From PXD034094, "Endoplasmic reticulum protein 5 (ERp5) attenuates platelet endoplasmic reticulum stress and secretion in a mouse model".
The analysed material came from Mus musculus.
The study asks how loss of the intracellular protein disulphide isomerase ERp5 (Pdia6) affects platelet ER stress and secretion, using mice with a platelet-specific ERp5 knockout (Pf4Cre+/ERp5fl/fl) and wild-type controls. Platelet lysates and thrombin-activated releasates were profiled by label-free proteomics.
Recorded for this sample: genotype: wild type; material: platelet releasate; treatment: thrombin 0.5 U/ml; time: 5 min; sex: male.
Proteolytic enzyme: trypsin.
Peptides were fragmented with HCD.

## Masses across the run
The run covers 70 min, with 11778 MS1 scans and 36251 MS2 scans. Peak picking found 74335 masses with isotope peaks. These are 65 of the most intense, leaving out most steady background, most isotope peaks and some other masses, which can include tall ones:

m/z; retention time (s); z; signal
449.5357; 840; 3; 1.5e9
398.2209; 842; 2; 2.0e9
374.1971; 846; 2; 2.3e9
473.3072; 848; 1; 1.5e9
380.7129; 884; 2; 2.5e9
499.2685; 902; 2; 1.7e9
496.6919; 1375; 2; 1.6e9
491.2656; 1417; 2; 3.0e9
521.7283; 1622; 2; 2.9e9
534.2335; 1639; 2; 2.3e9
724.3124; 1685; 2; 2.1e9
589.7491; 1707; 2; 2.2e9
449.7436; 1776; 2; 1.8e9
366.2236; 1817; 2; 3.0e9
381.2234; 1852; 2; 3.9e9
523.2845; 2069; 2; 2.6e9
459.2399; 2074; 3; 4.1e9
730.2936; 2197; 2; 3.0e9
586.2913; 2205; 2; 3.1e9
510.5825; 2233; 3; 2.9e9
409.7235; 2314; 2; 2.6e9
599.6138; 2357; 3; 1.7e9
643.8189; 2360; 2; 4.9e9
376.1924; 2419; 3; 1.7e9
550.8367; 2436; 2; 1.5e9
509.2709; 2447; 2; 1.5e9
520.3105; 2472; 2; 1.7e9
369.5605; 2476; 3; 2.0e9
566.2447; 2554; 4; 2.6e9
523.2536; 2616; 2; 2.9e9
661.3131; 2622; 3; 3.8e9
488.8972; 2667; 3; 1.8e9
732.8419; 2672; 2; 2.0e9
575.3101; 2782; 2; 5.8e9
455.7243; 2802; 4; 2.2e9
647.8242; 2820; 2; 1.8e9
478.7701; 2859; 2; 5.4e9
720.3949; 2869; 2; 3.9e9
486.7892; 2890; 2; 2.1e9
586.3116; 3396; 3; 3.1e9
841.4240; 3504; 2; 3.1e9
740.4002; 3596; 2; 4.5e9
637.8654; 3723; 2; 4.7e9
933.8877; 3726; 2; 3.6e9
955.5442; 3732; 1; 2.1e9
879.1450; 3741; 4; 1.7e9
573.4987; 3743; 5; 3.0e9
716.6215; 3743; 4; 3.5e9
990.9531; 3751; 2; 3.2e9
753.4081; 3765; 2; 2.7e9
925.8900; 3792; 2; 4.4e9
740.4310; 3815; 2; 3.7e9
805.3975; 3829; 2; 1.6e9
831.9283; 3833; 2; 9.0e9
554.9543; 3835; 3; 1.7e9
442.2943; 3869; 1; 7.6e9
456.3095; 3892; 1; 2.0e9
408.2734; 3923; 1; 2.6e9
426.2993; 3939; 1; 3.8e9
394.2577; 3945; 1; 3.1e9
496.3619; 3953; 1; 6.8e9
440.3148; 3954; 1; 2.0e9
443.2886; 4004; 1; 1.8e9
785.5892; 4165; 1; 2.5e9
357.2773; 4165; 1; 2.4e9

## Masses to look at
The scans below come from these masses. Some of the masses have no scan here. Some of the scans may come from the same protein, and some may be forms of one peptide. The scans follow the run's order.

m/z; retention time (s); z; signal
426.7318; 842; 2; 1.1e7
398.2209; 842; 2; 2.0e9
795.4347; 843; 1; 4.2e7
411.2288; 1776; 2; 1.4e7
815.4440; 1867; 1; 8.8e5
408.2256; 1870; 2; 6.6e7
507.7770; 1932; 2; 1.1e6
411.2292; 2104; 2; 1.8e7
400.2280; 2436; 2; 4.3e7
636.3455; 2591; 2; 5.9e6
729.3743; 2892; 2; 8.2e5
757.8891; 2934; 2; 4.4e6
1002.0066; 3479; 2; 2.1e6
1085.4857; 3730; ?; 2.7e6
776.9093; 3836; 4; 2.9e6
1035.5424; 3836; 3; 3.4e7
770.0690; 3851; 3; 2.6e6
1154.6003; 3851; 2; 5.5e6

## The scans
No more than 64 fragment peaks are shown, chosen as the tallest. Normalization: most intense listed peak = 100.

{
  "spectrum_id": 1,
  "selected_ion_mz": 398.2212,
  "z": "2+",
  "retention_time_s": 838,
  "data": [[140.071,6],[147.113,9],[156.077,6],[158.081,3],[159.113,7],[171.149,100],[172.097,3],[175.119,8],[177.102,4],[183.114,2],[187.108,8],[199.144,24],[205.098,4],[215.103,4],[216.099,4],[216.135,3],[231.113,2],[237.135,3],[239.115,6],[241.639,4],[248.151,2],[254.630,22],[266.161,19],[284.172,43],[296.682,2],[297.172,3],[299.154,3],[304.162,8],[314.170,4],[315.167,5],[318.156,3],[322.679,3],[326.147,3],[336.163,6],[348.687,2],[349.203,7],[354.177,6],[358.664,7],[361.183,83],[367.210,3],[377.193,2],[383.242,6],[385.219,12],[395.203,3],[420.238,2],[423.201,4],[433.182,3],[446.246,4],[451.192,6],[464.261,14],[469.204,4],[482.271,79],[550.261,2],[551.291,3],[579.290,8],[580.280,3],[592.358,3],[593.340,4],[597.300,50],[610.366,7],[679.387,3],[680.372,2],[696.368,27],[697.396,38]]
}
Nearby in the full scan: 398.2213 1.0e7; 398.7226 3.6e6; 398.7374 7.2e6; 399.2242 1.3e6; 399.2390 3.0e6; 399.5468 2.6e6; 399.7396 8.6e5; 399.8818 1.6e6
Matched peaks: 147.113 y1 +K, 284.172 y2 +H, 385.219 y3 +T, 482.271 y4 +P, 241.639 y4++, 597.300 y5 +D, 299.154 y5++, 696.368 y6 +V, 348.687 y6++, 199.144 b2 +VV, 314.170 b3 +D, 266.161 y2-H2O, 367.210 y3-H2O, 464.261 y4-H2O, 579.290 y5-H2O, 171.149 a2, 215.103 internal VD, 239.115 internal TH, 451.192 internal DPTH
Proposed peptide: VVDPTHK
Probability correct: 99%
Alternatives: none
Protein: Alpha-1-antitrypsin 1-4 (Serpina1d, Q00897) (or a close relative)
Likely co-fragmented peptide: VSQVVHK (2+), giving 187.108 b2, 315.167 b3, 383.242 y3, 610.366 y5, 697.396 y6

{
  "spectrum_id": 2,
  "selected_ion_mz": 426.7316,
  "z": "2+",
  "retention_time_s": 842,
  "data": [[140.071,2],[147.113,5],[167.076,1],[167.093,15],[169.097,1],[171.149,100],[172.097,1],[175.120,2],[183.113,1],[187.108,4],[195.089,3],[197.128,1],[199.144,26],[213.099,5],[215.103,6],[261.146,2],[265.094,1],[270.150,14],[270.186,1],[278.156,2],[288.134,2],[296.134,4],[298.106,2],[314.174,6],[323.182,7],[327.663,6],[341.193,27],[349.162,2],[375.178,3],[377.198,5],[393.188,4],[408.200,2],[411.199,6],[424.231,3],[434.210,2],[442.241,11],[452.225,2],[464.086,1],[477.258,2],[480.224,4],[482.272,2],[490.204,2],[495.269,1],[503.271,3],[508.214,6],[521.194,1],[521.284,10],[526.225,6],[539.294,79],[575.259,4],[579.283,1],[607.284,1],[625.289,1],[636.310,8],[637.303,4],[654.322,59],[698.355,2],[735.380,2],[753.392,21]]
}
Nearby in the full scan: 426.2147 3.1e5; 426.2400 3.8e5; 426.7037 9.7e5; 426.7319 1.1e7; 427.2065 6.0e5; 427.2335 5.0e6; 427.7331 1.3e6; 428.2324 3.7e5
Compared with scan 1, this peptide measures about 57.02 Da heavier. Shared peaks include scan 1's b2, b3 and y1. Moved by the same mass, divided by the ion's charge: that scan's y2 to 341.193, y3 to 442.241, y4 to 539.294, y4++ to 270.150, y5 to 654.322.
Matched peaks: 147.113 y1 +K, 341.193 y2 +H[+57.0215], 442.241 y3 +T, 539.294 y4 +P, 270.150 y4++, 654.322 y5 +D, 327.663 y5++, 753.392 y6 +V, 377.198 y6++, 199.144 b2 +VV, 314.174 b3 +D, 323.182 y2-H2O, 424.231 y3-H2O, 521.284 y4-H2O, 261.146 y4-H2O++, 636.310 y5-H2O, 735.380 y6-H2O, 171.149 a2, 187.108 internal VD-CO, 215.103 internal VD, 296.134 internal TH[+57.0215], 375.178 internal PTH[+57.0215]-H2O, 393.188 internal PTH[+57.0215], 508.214 internal DPTH[+57.0215]
Proposed peptide: VVDPTH[+57.0215]K
Probability correct: 90%
Alternatives: none
Protein: Alpha-1-antitrypsin 1-4 (Serpina1d, Q00897) (or a close relative)

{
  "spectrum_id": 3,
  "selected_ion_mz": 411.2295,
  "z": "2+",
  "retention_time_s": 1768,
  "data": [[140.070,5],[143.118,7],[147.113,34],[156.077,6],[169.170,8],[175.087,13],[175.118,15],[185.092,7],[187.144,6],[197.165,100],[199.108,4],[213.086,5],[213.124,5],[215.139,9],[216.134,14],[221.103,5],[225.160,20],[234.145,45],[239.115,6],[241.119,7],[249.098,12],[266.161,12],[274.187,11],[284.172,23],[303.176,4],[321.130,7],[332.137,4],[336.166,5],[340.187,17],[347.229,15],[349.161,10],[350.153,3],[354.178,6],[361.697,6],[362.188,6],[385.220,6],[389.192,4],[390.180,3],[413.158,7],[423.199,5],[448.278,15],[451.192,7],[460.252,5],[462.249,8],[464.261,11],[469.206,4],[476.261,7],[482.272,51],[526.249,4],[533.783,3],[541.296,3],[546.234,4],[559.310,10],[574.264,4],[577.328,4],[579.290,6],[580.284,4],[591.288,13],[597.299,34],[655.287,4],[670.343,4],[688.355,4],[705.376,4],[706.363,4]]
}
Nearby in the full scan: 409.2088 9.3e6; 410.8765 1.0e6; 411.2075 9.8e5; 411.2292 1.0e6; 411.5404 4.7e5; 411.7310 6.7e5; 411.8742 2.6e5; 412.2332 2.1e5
Compared with scan 1, this peptide measures about 26.02 Da heavier. The peaks in common include scan 1's y1, y2, y3, y4 and y5. Moved by the same mass: that scan's b2 to 225.160, b3 to 340.187.
Matched peaks: 147.113 y1 +K, 284.172 y2 +H, 385.220 y3 +T, 482.272 y4 +P, 597.299 y5 +D, 225.160 b2 +[+26.0157]-VV, 340.187 b3 +D, 266.161 y2-H2O, 464.261 y4-H2O, 579.290 y5-H2O, 197.165 a2, 185.092 internal DP-CO, 199.108 internal PT, 213.086 internal DP, 221.103 internal TH-H2O, 239.115 internal TH, 336.166 internal PTH, 451.192 internal DPTH
Proposed peptide: [+26.0157]-VVDPTHK
Probability correct: 75%
Alternatives: another sequence or form - 25%
Protein: Alpha-1-antitrypsin 1-4 (Serpina1d, Q00897) (or a close relative), if the peptide is right

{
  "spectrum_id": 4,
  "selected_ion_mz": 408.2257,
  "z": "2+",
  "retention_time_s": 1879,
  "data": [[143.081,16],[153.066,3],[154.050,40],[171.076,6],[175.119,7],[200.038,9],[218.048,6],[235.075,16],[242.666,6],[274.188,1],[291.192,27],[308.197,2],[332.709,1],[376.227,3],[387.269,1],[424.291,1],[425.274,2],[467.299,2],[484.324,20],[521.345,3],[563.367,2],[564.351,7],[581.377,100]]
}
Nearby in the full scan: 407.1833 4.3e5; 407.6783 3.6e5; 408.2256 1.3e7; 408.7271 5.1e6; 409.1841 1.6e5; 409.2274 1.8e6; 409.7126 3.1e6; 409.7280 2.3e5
Matched peaks: 175.119 y1 +R, 274.188 y2 +V, 387.269 y3 +I, 484.324 y4 +P, 242.666 y4++, 581.377 y5 +P, 291.192 y5++, 235.075 b2 +SM[+15.9949], 467.299 y4-NH3, 564.351 y5-NH3, 171.076 b2-CH4SO, 376.227 precursor-CH4SO++, 308.197 internal PPI
Proposed peptide: SM[+15.9949]PPIVR
Probability correct: 99%
Alternatives: none
Protein: Alpha-1-antitrypsin 1-4 (Serpina1d, Q00897)

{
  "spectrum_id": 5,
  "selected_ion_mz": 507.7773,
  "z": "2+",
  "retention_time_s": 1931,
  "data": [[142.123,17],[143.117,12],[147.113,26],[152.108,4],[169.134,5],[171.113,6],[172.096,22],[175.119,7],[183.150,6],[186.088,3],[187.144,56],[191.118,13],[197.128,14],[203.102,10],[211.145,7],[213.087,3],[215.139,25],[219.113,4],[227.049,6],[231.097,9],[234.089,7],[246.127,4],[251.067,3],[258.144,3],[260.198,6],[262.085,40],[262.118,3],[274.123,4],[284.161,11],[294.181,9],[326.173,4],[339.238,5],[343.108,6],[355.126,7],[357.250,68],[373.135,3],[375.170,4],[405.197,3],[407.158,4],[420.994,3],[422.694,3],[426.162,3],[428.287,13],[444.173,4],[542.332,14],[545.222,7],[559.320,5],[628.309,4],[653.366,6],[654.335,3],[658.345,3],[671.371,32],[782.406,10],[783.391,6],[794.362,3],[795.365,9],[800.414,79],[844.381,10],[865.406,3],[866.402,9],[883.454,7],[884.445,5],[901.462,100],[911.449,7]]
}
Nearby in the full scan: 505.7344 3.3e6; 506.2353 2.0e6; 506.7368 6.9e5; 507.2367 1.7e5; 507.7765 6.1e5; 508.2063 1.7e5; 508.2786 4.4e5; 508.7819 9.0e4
Matched peaks: 147.113 y1 +K, 260.198 y2 +L, 357.250 y3 +P, 428.287 y4 +A, 542.332 y5 +N, 671.371 y6 +E, 800.414 y7 +E, 901.462 y8 +T, 215.139 b2 +IT, 339.238 y3-H2O, 653.366 y6-H2O, 782.406 y7-H2O, 783.391 y7-NH3, 883.454 y8-H2O, 197.128 b2-H2O, 326.173 b3-H2O, 187.144 a2, 183.150 internal PL-CO, 186.088 internal NA, 203.102 internal TE-CO, 211.145 internal PL, 213.087 internal TE-H2O, 231.097 internal TE, 355.126 internal EEN-H2O, 373.135 internal EEN, 444.173 internal EENA
Proposed peptide: ITEENAPLK
Probability correct: 99%
Alternatives: none
Protein: Alpha-1-antitrypsin 1-4 (Serpina1d, Q00897) (or a close relative)

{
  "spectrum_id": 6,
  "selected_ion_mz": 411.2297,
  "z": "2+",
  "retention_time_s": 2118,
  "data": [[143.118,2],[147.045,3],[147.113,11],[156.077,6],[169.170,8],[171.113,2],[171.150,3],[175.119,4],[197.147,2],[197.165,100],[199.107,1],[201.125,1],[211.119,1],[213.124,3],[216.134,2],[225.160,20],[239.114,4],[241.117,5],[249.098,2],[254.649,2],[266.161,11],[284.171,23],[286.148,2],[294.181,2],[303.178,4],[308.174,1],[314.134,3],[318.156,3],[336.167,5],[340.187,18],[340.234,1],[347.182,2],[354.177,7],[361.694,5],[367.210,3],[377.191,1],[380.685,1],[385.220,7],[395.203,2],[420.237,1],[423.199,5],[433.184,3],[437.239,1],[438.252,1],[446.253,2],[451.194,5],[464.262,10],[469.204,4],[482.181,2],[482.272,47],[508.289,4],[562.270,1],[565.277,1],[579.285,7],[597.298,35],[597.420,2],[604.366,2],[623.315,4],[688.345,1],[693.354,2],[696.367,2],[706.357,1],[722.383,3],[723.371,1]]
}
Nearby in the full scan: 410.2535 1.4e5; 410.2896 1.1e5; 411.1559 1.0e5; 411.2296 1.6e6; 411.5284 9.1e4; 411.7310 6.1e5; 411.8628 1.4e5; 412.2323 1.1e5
Against scan 1, the neutral mass is about 26.02 Da heavier. The peaks in common include scan 1's y1, y2, y3, y4, y5 and y6. Moved by the same mass: scan 1's b2 to 225.160, b3 to 340.187.
Matched peaks: 147.113 y1 +K, 284.171 y2 +H, 385.220 y3 +T, 482.272 y4 +P, 597.298 y5 +D, 696.367 y6 +V, 225.160 b2 +[+26.0157]-VV, 340.187 b3 +D, 437.239 b4 +P, 266.161 y2-H2O, 367.210 y3-H2O, 464.262 y4-H2O, 579.285 y5-H2O, 197.165 a2, 171.113 internal PT-CO, 199.107 internal PT, 211.119 internal TH-CO, 239.114 internal TH, 314.134 internal DPT, 318.156 internal PTH-H2O, 336.167 internal PTH, 451.194 internal DPTH
Proposed peptide: [+26.0157]-VVDPTHK
Probability correct: 65%
Alternatives: another sequence or form - 35%
Protein: Alpha-1-antitrypsin 1-4 (Serpina1d, Q00897) (or a close relative), if the peptide is right

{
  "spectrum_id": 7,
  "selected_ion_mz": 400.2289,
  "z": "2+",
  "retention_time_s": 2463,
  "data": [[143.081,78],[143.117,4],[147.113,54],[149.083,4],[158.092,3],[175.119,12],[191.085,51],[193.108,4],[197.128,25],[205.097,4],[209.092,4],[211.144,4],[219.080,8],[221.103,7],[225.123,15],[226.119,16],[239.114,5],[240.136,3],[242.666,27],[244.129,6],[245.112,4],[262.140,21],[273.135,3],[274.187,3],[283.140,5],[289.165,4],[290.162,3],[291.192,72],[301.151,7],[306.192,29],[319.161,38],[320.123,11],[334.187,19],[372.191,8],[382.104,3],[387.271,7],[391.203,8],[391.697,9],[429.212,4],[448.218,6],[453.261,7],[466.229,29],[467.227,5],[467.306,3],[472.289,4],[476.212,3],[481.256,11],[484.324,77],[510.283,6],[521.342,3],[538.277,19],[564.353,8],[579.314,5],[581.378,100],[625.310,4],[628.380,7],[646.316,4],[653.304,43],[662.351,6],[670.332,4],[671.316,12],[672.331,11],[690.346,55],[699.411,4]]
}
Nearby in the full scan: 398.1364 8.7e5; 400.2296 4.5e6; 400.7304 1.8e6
Relative to scan 4, the neutral mass is about 15.99 Da lighter. The peaks in common include that scan's y1, y2, y3, y4, y4++, y5 and y5++. Shifted by that mass: scan 4's b2 to 219.080.
Matched peaks: 175.119 y1 +R, 274.187 y2 +V, 387.271 y3 +I, 484.324 y4 +P, 242.666 y4++, 581.378 y5 +P, 291.192 y5++, 219.080 b2 +SM, 158.092 y1-NH3, 564.353 y5-NH3, 191.085 a2
Proposed peptide: SMPPIVR
Probability correct: 98%
Alternatives: none
Protein: Alpha-1-antitrypsin 1-4 (Serpina1d, Q00897)

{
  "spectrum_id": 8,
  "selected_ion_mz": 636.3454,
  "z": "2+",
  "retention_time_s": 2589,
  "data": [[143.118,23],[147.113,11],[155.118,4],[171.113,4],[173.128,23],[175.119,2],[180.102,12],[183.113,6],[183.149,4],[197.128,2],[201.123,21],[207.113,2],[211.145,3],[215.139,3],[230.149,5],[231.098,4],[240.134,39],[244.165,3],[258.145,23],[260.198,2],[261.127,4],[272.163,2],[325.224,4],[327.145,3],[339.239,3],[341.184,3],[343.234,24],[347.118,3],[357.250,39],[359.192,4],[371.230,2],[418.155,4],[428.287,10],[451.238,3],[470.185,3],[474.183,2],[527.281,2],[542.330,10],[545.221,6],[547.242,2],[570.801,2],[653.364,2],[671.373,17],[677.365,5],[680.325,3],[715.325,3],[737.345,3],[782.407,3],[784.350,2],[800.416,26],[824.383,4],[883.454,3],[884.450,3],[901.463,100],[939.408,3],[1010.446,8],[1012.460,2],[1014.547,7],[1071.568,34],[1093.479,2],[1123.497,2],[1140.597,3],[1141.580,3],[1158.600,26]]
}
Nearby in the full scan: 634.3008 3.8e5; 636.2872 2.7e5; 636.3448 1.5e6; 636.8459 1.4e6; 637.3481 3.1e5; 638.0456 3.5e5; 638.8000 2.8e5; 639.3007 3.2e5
Against scan 5, the neutral mass is about 257.14 Da heavier. The peaks in common include scan 5's y1, y2, y3, y4, y5, y6, y7 and y8.
Matched peaks: 147.113 y1 +K, 260.198 y2 +L, 357.250 y3 +P, 428.287 y4 +A, 542.330 y5 +N, 671.373 y6 +E, 800.416 y7 +E, 901.463 y8 +T, 451.238 y8++, 1014.547 y9 +I, 1071.568 y10 +G, 1158.600 y11 +S, 201.123 b2 +LS, 258.145 b3 +G, 371.230 b4 +I, 339.239 y3-H2O, 653.364 y6-H2O, 782.407 y7-H2O, 883.454 y8-H2O, 527.281 y10-H2O++, 1140.597 y11-H2O, 1141.580 y11-NH3, 570.801 y11-H2O++, 183.113 b2-H2O, 240.134 b3-H2O, 173.128 a2, 230.149 a3, 343.234 a4, 143.118 internal GI-CO, 171.113 internal GI, 183.149 internal PL-CO, 197.128 internal IT-H2O, 211.145 internal PL, 215.139 internal IT, 231.098 internal TE, 272.163 internal GIT, 359.192 internal SGIT, 474.183 internal TEEN, 884.450 y8-H2O isotope
Proposed peptide: LSGITEENAPLK
Probability correct: 99%
Alternatives: none
Protein: Alpha-1-antitrypsin 1-4 (Serpina1d, Q00897) (or a close relative)

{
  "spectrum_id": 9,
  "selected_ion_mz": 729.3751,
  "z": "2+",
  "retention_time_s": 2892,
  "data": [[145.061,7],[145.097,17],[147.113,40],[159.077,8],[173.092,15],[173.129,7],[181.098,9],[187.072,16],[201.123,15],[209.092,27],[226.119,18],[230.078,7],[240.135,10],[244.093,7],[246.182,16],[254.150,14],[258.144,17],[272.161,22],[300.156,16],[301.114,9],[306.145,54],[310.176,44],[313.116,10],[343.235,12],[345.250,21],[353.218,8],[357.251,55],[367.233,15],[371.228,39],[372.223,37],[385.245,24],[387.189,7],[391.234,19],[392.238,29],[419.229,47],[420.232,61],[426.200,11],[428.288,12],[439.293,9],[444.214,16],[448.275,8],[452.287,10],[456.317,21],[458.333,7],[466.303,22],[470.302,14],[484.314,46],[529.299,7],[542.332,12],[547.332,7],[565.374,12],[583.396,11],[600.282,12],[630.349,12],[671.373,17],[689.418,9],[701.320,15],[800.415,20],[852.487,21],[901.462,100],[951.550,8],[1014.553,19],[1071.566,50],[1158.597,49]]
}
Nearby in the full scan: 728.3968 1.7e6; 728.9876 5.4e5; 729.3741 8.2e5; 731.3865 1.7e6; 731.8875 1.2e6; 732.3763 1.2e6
Relative to scan 8, this peptide measures about 186.06 Da heavier. Recurring here: scan 8's y4, y5, y6, y7, y8, y9, y10 and y11. Moved by the same mass: scan 8's b2 to 387.189 (b4 here), b3 to 444.214 (b5 here).
Matched peaks: 147.113 y1 +K, 357.251 y3 +PL, 428.288 y4 +A, 542.332 y5 +N, 671.373 y6 +E, 800.415 y7 +E, 901.462 y8 +T, 1014.553 y9 +I, 1071.566 y10 +G, 1158.597 y11 +S, 187.072 b2 +AD, 300.156 b3 +L, 387.189 b4 +S, 444.214 b5 +G, 426.200 b5-H2O, 159.077 a2, 272.161 a3, 240.135 internal LSG-H2O, 258.144 internal LSG, 371.228 internal LSGI
Proposed peptide: ADLSGITEENAPLK
Probability correct: 99%
Alternatives: none
Protein: Alpha-1-antitrypsin 1-4 (Serpina1d, Q00897) (or a close relative)

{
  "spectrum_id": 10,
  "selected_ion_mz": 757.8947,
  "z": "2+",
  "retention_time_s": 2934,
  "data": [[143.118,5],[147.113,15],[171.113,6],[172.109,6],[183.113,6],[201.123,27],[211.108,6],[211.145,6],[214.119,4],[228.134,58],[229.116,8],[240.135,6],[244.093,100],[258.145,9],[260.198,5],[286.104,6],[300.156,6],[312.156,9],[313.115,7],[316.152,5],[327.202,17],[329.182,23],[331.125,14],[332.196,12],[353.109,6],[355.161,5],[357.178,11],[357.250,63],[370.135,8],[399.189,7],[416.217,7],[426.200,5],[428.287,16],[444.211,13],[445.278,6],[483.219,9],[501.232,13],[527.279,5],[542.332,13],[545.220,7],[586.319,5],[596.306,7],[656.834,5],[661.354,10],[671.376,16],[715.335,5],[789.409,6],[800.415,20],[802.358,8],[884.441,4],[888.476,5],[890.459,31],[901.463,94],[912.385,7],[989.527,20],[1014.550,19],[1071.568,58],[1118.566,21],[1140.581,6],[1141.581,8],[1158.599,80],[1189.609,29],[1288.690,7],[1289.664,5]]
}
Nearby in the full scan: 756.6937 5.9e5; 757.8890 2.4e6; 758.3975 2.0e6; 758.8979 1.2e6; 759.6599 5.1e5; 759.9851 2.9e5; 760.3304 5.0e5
Compared with scan 9, this peptide measures about 57.04 Da heavier. The peaks in common include scan 9's y4, y5, y6, y7, y8, y9, y10 and y11.
Matched peaks: 147.113 y1 +K, 260.198 y2 +L, 357.250 y3 +P, 428.287 y4 +A, 542.332 y5 +N, 671.376 y6 +E, 800.415 y7 +E, 901.463 y8 +T, 1014.550 y9 +I, 1071.568 y10 +G, 1158.599 y11 +S, 244.093 b3 +GAD, 357.178 b4 +L, 444.211 b5 +S, 501.232 b6 +G, 884.441 y8-NH3, 527.279 y10-H2O++, 1140.581 y11-H2O, 1141.581 y11-NH3, 426.200 b5-H2O, 483.219 b6-H2O, 596.306 b7-H2O, 329.182 a4, 416.217 a5, 143.118 internal GI-CO, 171.113 internal GI, 183.113 internal LS-H2O, 201.123 internal LS, 211.145 internal PL, 240.135 internal LSG-H2O, 258.145 internal LSG, 300.156 internal ADL, 316.152 internal DLS
Proposed peptide: GADLSGITEENAPLK
Probability correct: 90%
Alternatives: none
Protein: Alpha-1-antitrypsin 1-4 (Serpina1d, Q00897) (or a close relative)

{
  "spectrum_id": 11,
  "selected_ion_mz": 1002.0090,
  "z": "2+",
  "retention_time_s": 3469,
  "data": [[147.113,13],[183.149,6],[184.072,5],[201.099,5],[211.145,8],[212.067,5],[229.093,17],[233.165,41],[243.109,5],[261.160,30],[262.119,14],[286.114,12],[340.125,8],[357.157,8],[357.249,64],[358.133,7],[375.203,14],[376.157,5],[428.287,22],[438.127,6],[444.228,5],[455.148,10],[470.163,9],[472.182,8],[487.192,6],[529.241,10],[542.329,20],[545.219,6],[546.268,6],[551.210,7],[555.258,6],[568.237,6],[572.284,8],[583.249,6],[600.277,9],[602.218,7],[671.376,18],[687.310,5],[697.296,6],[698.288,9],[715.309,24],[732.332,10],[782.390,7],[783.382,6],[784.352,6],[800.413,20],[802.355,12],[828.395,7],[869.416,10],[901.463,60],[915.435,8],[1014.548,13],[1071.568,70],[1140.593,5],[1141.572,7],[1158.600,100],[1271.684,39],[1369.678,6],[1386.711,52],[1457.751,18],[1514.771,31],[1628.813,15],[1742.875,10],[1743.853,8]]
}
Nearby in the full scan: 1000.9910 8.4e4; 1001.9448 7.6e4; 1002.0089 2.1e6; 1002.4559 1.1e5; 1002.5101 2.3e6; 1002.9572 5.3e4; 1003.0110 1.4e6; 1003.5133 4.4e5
Against scan 10, this peptide measures about 488.23 Da heavier. Shared peaks include that scan's y4, y5, y6, y7, y8, y9, y10 and y11. Shifted by that mass: scan 10's b3 to 732.332 (b7 here).
Matched peaks: 147.113 y1 +K, 357.249 y3 +PL, 428.287 y4 +A, 542.329 y5 +N, 671.376 y6 +E, 800.413 y7 +E, 901.463 y8 +T, 1014.548 y9 +I, 1071.568 y10 +G, 1158.600 y11 +S, 1271.684 y12 +L, 1386.711 y13 +D, 1457.751 y14 +A, 1514.771 y15 +G, 1628.813 y16 +N, 261.160 b2 +IF, 375.203 b3 +N, 546.268 b5 +NG, 732.332 b7 +AD, 783.382 y7-NH3, 1140.593 y11-H2O, 1141.572 y11-NH3, 1369.678 y13-NH3, 529.241 b5-NH3, 600.277 b6-NH3, 715.309 b7-NH3, 828.395 b8-NH3, 233.165 a2, 183.149 internal PL-CO, 201.099 internal NN-CO, 211.145 internal PL, 229.093 internal NN, 243.109 internal NGA, 262.119 internal FN, 286.114 internal NNG, 358.133 internal NGAD
Proposed peptide: IFNNGADLSGITEENAPLK
Probability correct: 99%
Alternatives: none
Protein: Alpha-1-antitrypsin 1-4 (Serpina1d, Q00897) (or a close relative)

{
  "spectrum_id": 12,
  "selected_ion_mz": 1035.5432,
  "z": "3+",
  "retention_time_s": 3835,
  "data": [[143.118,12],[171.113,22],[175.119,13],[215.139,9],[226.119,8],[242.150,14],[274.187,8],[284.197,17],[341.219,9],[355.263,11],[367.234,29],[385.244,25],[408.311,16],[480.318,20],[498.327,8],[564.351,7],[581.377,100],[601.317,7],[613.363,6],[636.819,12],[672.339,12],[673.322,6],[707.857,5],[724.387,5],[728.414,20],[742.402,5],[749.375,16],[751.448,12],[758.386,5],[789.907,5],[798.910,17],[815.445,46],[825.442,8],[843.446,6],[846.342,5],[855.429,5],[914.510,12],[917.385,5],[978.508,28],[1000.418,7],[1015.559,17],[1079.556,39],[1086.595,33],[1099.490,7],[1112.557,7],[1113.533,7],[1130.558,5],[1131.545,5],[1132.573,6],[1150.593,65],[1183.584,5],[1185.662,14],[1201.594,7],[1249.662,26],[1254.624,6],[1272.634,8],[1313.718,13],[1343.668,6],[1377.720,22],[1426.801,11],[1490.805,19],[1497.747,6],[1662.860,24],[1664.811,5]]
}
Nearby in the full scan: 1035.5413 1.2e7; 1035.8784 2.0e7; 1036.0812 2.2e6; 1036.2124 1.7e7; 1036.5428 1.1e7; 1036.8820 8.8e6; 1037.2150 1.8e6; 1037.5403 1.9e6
Against scan 4, this peptide measures about 2289.17 Da heavier. Shared peaks include that scan's y1, y2 and y5.
Matched peaks: 175.119 y1 +R, 274.187 y2 +V, 581.377 y5 +PPI, 728.414 y6 +M[+15.9949], 815.445 y7 +S, 978.508 y8 +Y, 1079.556 y9 +T, 1150.593 y10 +A, 1249.662 y11 +V, 1377.720 y12 +Q, 1490.805 y13 +L, 171.113 b2 +AV, 284.197 b3 +L, 385.244 b4 +T, 498.327 b5 +I, 742.402 b7 +DE, 843.446 b8 +T, 1130.558 b11 +GTE, 1201.594 b12 +A, 1272.634 b13 +A, 1343.668 b14 +A, 564.351 y5-NH3, 751.448 y7-CH4SO, 914.510 y8-CH4SO, 1015.559 y9-CH4SO, 1086.595 y10-CH4SO, 1132.573 y10-H2O, 1185.662 y11-CH4SO, 1313.718 y12-CH4SO, 1426.801 y13-CH4SO, 367.234 b4-H2O, 480.318 b5-H2O, 724.387 b7-H2O, 825.442 b8-H2O, 1112.557 b11-H2O, 1183.584 b12-H2O, 1254.624 b13-H2O, 1497.747 b16-H2O, 143.118 a2, 215.139 internal LT, 242.150 internal LQ, 341.219 internal VLQ
Proposed peptide: AVLTIDETGTEAAAATVLQVATYSM[+15.9949]PPIVR
Probability correct: 99%
Alternatives: none
Protein: Alpha-1-antitrypsin 1-4 (Serpina1d, Q00897)

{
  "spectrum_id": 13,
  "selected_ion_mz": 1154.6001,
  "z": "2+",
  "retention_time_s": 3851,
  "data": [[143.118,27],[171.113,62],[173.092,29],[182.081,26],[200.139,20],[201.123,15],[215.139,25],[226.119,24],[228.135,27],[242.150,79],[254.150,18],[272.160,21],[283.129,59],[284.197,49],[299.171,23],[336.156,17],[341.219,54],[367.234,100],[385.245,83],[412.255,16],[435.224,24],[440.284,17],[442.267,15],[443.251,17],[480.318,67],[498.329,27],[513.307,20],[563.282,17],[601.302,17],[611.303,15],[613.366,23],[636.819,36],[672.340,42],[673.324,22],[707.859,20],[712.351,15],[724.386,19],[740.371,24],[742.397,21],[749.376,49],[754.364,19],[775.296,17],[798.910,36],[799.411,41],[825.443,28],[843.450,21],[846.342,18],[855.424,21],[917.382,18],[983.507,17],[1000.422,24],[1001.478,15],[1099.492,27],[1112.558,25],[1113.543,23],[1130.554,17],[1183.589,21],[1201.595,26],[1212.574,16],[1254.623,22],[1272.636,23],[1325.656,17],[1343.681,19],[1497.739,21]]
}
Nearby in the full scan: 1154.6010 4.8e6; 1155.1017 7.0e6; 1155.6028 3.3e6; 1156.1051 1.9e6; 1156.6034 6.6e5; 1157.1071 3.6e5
Compared with scan 12, the neutral mass is about 796.42 Da lighter. The peaks in common include scan 12's b4, b5, b7, b8, b11, b12, b13 and b14. Shifted by that mass: that scan's y8 to 182.081 (y1 here), y9 to 283.129 (y2 here).
Matched peaks: 182.081 y1 +Y, 283.129 y2 +T, 171.113 b2 +AV, 284.197 b3 +L, 385.245 b4 +T, 498.329 b5 +I, 742.397 b7 +DE, 843.450 b8 +T, 1130.554 b11 +GTE, 1201.595 b12 +A, 1272.636 b13 +A, 1343.681 b14 +A, 336.156 y3-H2O, 435.224 y4-H2O, 563.282 y5-H2O, 367.234 b4-H2O, 480.318 b5-H2O, 724.386 b7-H2O, 825.443 b8-H2O, 983.507 b10-H2O, 1183.589 b12-H2O, 1254.623 b13-H2O, 1325.656 b14-H2O, 1497.739 b16-H2O, 143.118 a2, 173.092 internal AT, 200.139 internal QV-CO, 201.123 internal TV, 215.139 internal LT, 228.135 internal QV, 242.150 internal LQ, 254.150 internal ATV-H2O, 272.160 internal ATV, 299.171 internal QVA, 341.219 internal VLQ, 412.255 internal LQVA, 440.284 internal VLQV, 442.267 internal TVLQ, 443.251 internal LTID
Proposed peptide: AVLTIDETGTEAAAATVLQVATY
Probability correct: 99%
Alternatives: none
Protein: Alpha-1-antitrypsin 1-4 (Serpina1d, Q00897)

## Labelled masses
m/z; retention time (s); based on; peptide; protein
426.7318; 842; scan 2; VVDPTH[+57.0215]K; Serpina1d (or a close relative)
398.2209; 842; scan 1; VVDPTHK; Serpina1d (or a close relative)
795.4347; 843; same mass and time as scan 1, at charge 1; VVDPTHK; Serpina1d (or a close relative)
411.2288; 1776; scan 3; [+26.0157]-VVDPTHK (uncertain); Serpina1d (or a close relative), if the peptide is right
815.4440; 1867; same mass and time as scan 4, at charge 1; SM[+15.9949]PPIVR; Serpina1d
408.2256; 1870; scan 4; SM[+15.9949]PPIVR; Serpina1d
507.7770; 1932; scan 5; ITEENAPLK; Serpina1d (or a close relative)
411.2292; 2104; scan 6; [+26.0157]-VVDPTHK (uncertain); Serpina1d (or a close relative), if the peptide is right
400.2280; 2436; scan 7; SMPPIVR; Serpina1d
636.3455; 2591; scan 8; LSGITEENAPLK; Serpina1d (or a close relative)
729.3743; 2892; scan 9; ADLSGITEENAPLK; Serpina1d (or a close relative)
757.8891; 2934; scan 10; GADLSGITEENAPLK; Serpina1d (or a close relative)
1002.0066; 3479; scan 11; IFNNGADLSGITEENAPLK; Serpina1d (or a close relative)
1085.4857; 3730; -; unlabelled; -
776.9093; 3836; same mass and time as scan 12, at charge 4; AVLTIDETGTEAAAATVLQVATYSM[+15.9949]PPIVR; Serpina1d
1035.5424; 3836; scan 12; AVLTIDETGTEAAAATVLQVATYSM[+15.9949]PPIVR; Serpina1d
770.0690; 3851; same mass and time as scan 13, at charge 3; AVLTIDETGTEAAAATVLQVATY; Serpina1d
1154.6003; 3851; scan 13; AVLTIDETGTEAAAATVLQVATY; Serpina1d

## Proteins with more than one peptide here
- Scans 1, 2, 4, 5, 7, 8, 9, 10, 11, 12 and 13: 9 peptides of Alpha-1-antitrypsin 1-4 (Serpina1d, Q00897). These scans cover residues 329-347, 355-384 and 407-413 of its 413 residues. 6 of the peptides could also come from a close relative. Scans 3 and 6 may belong here too.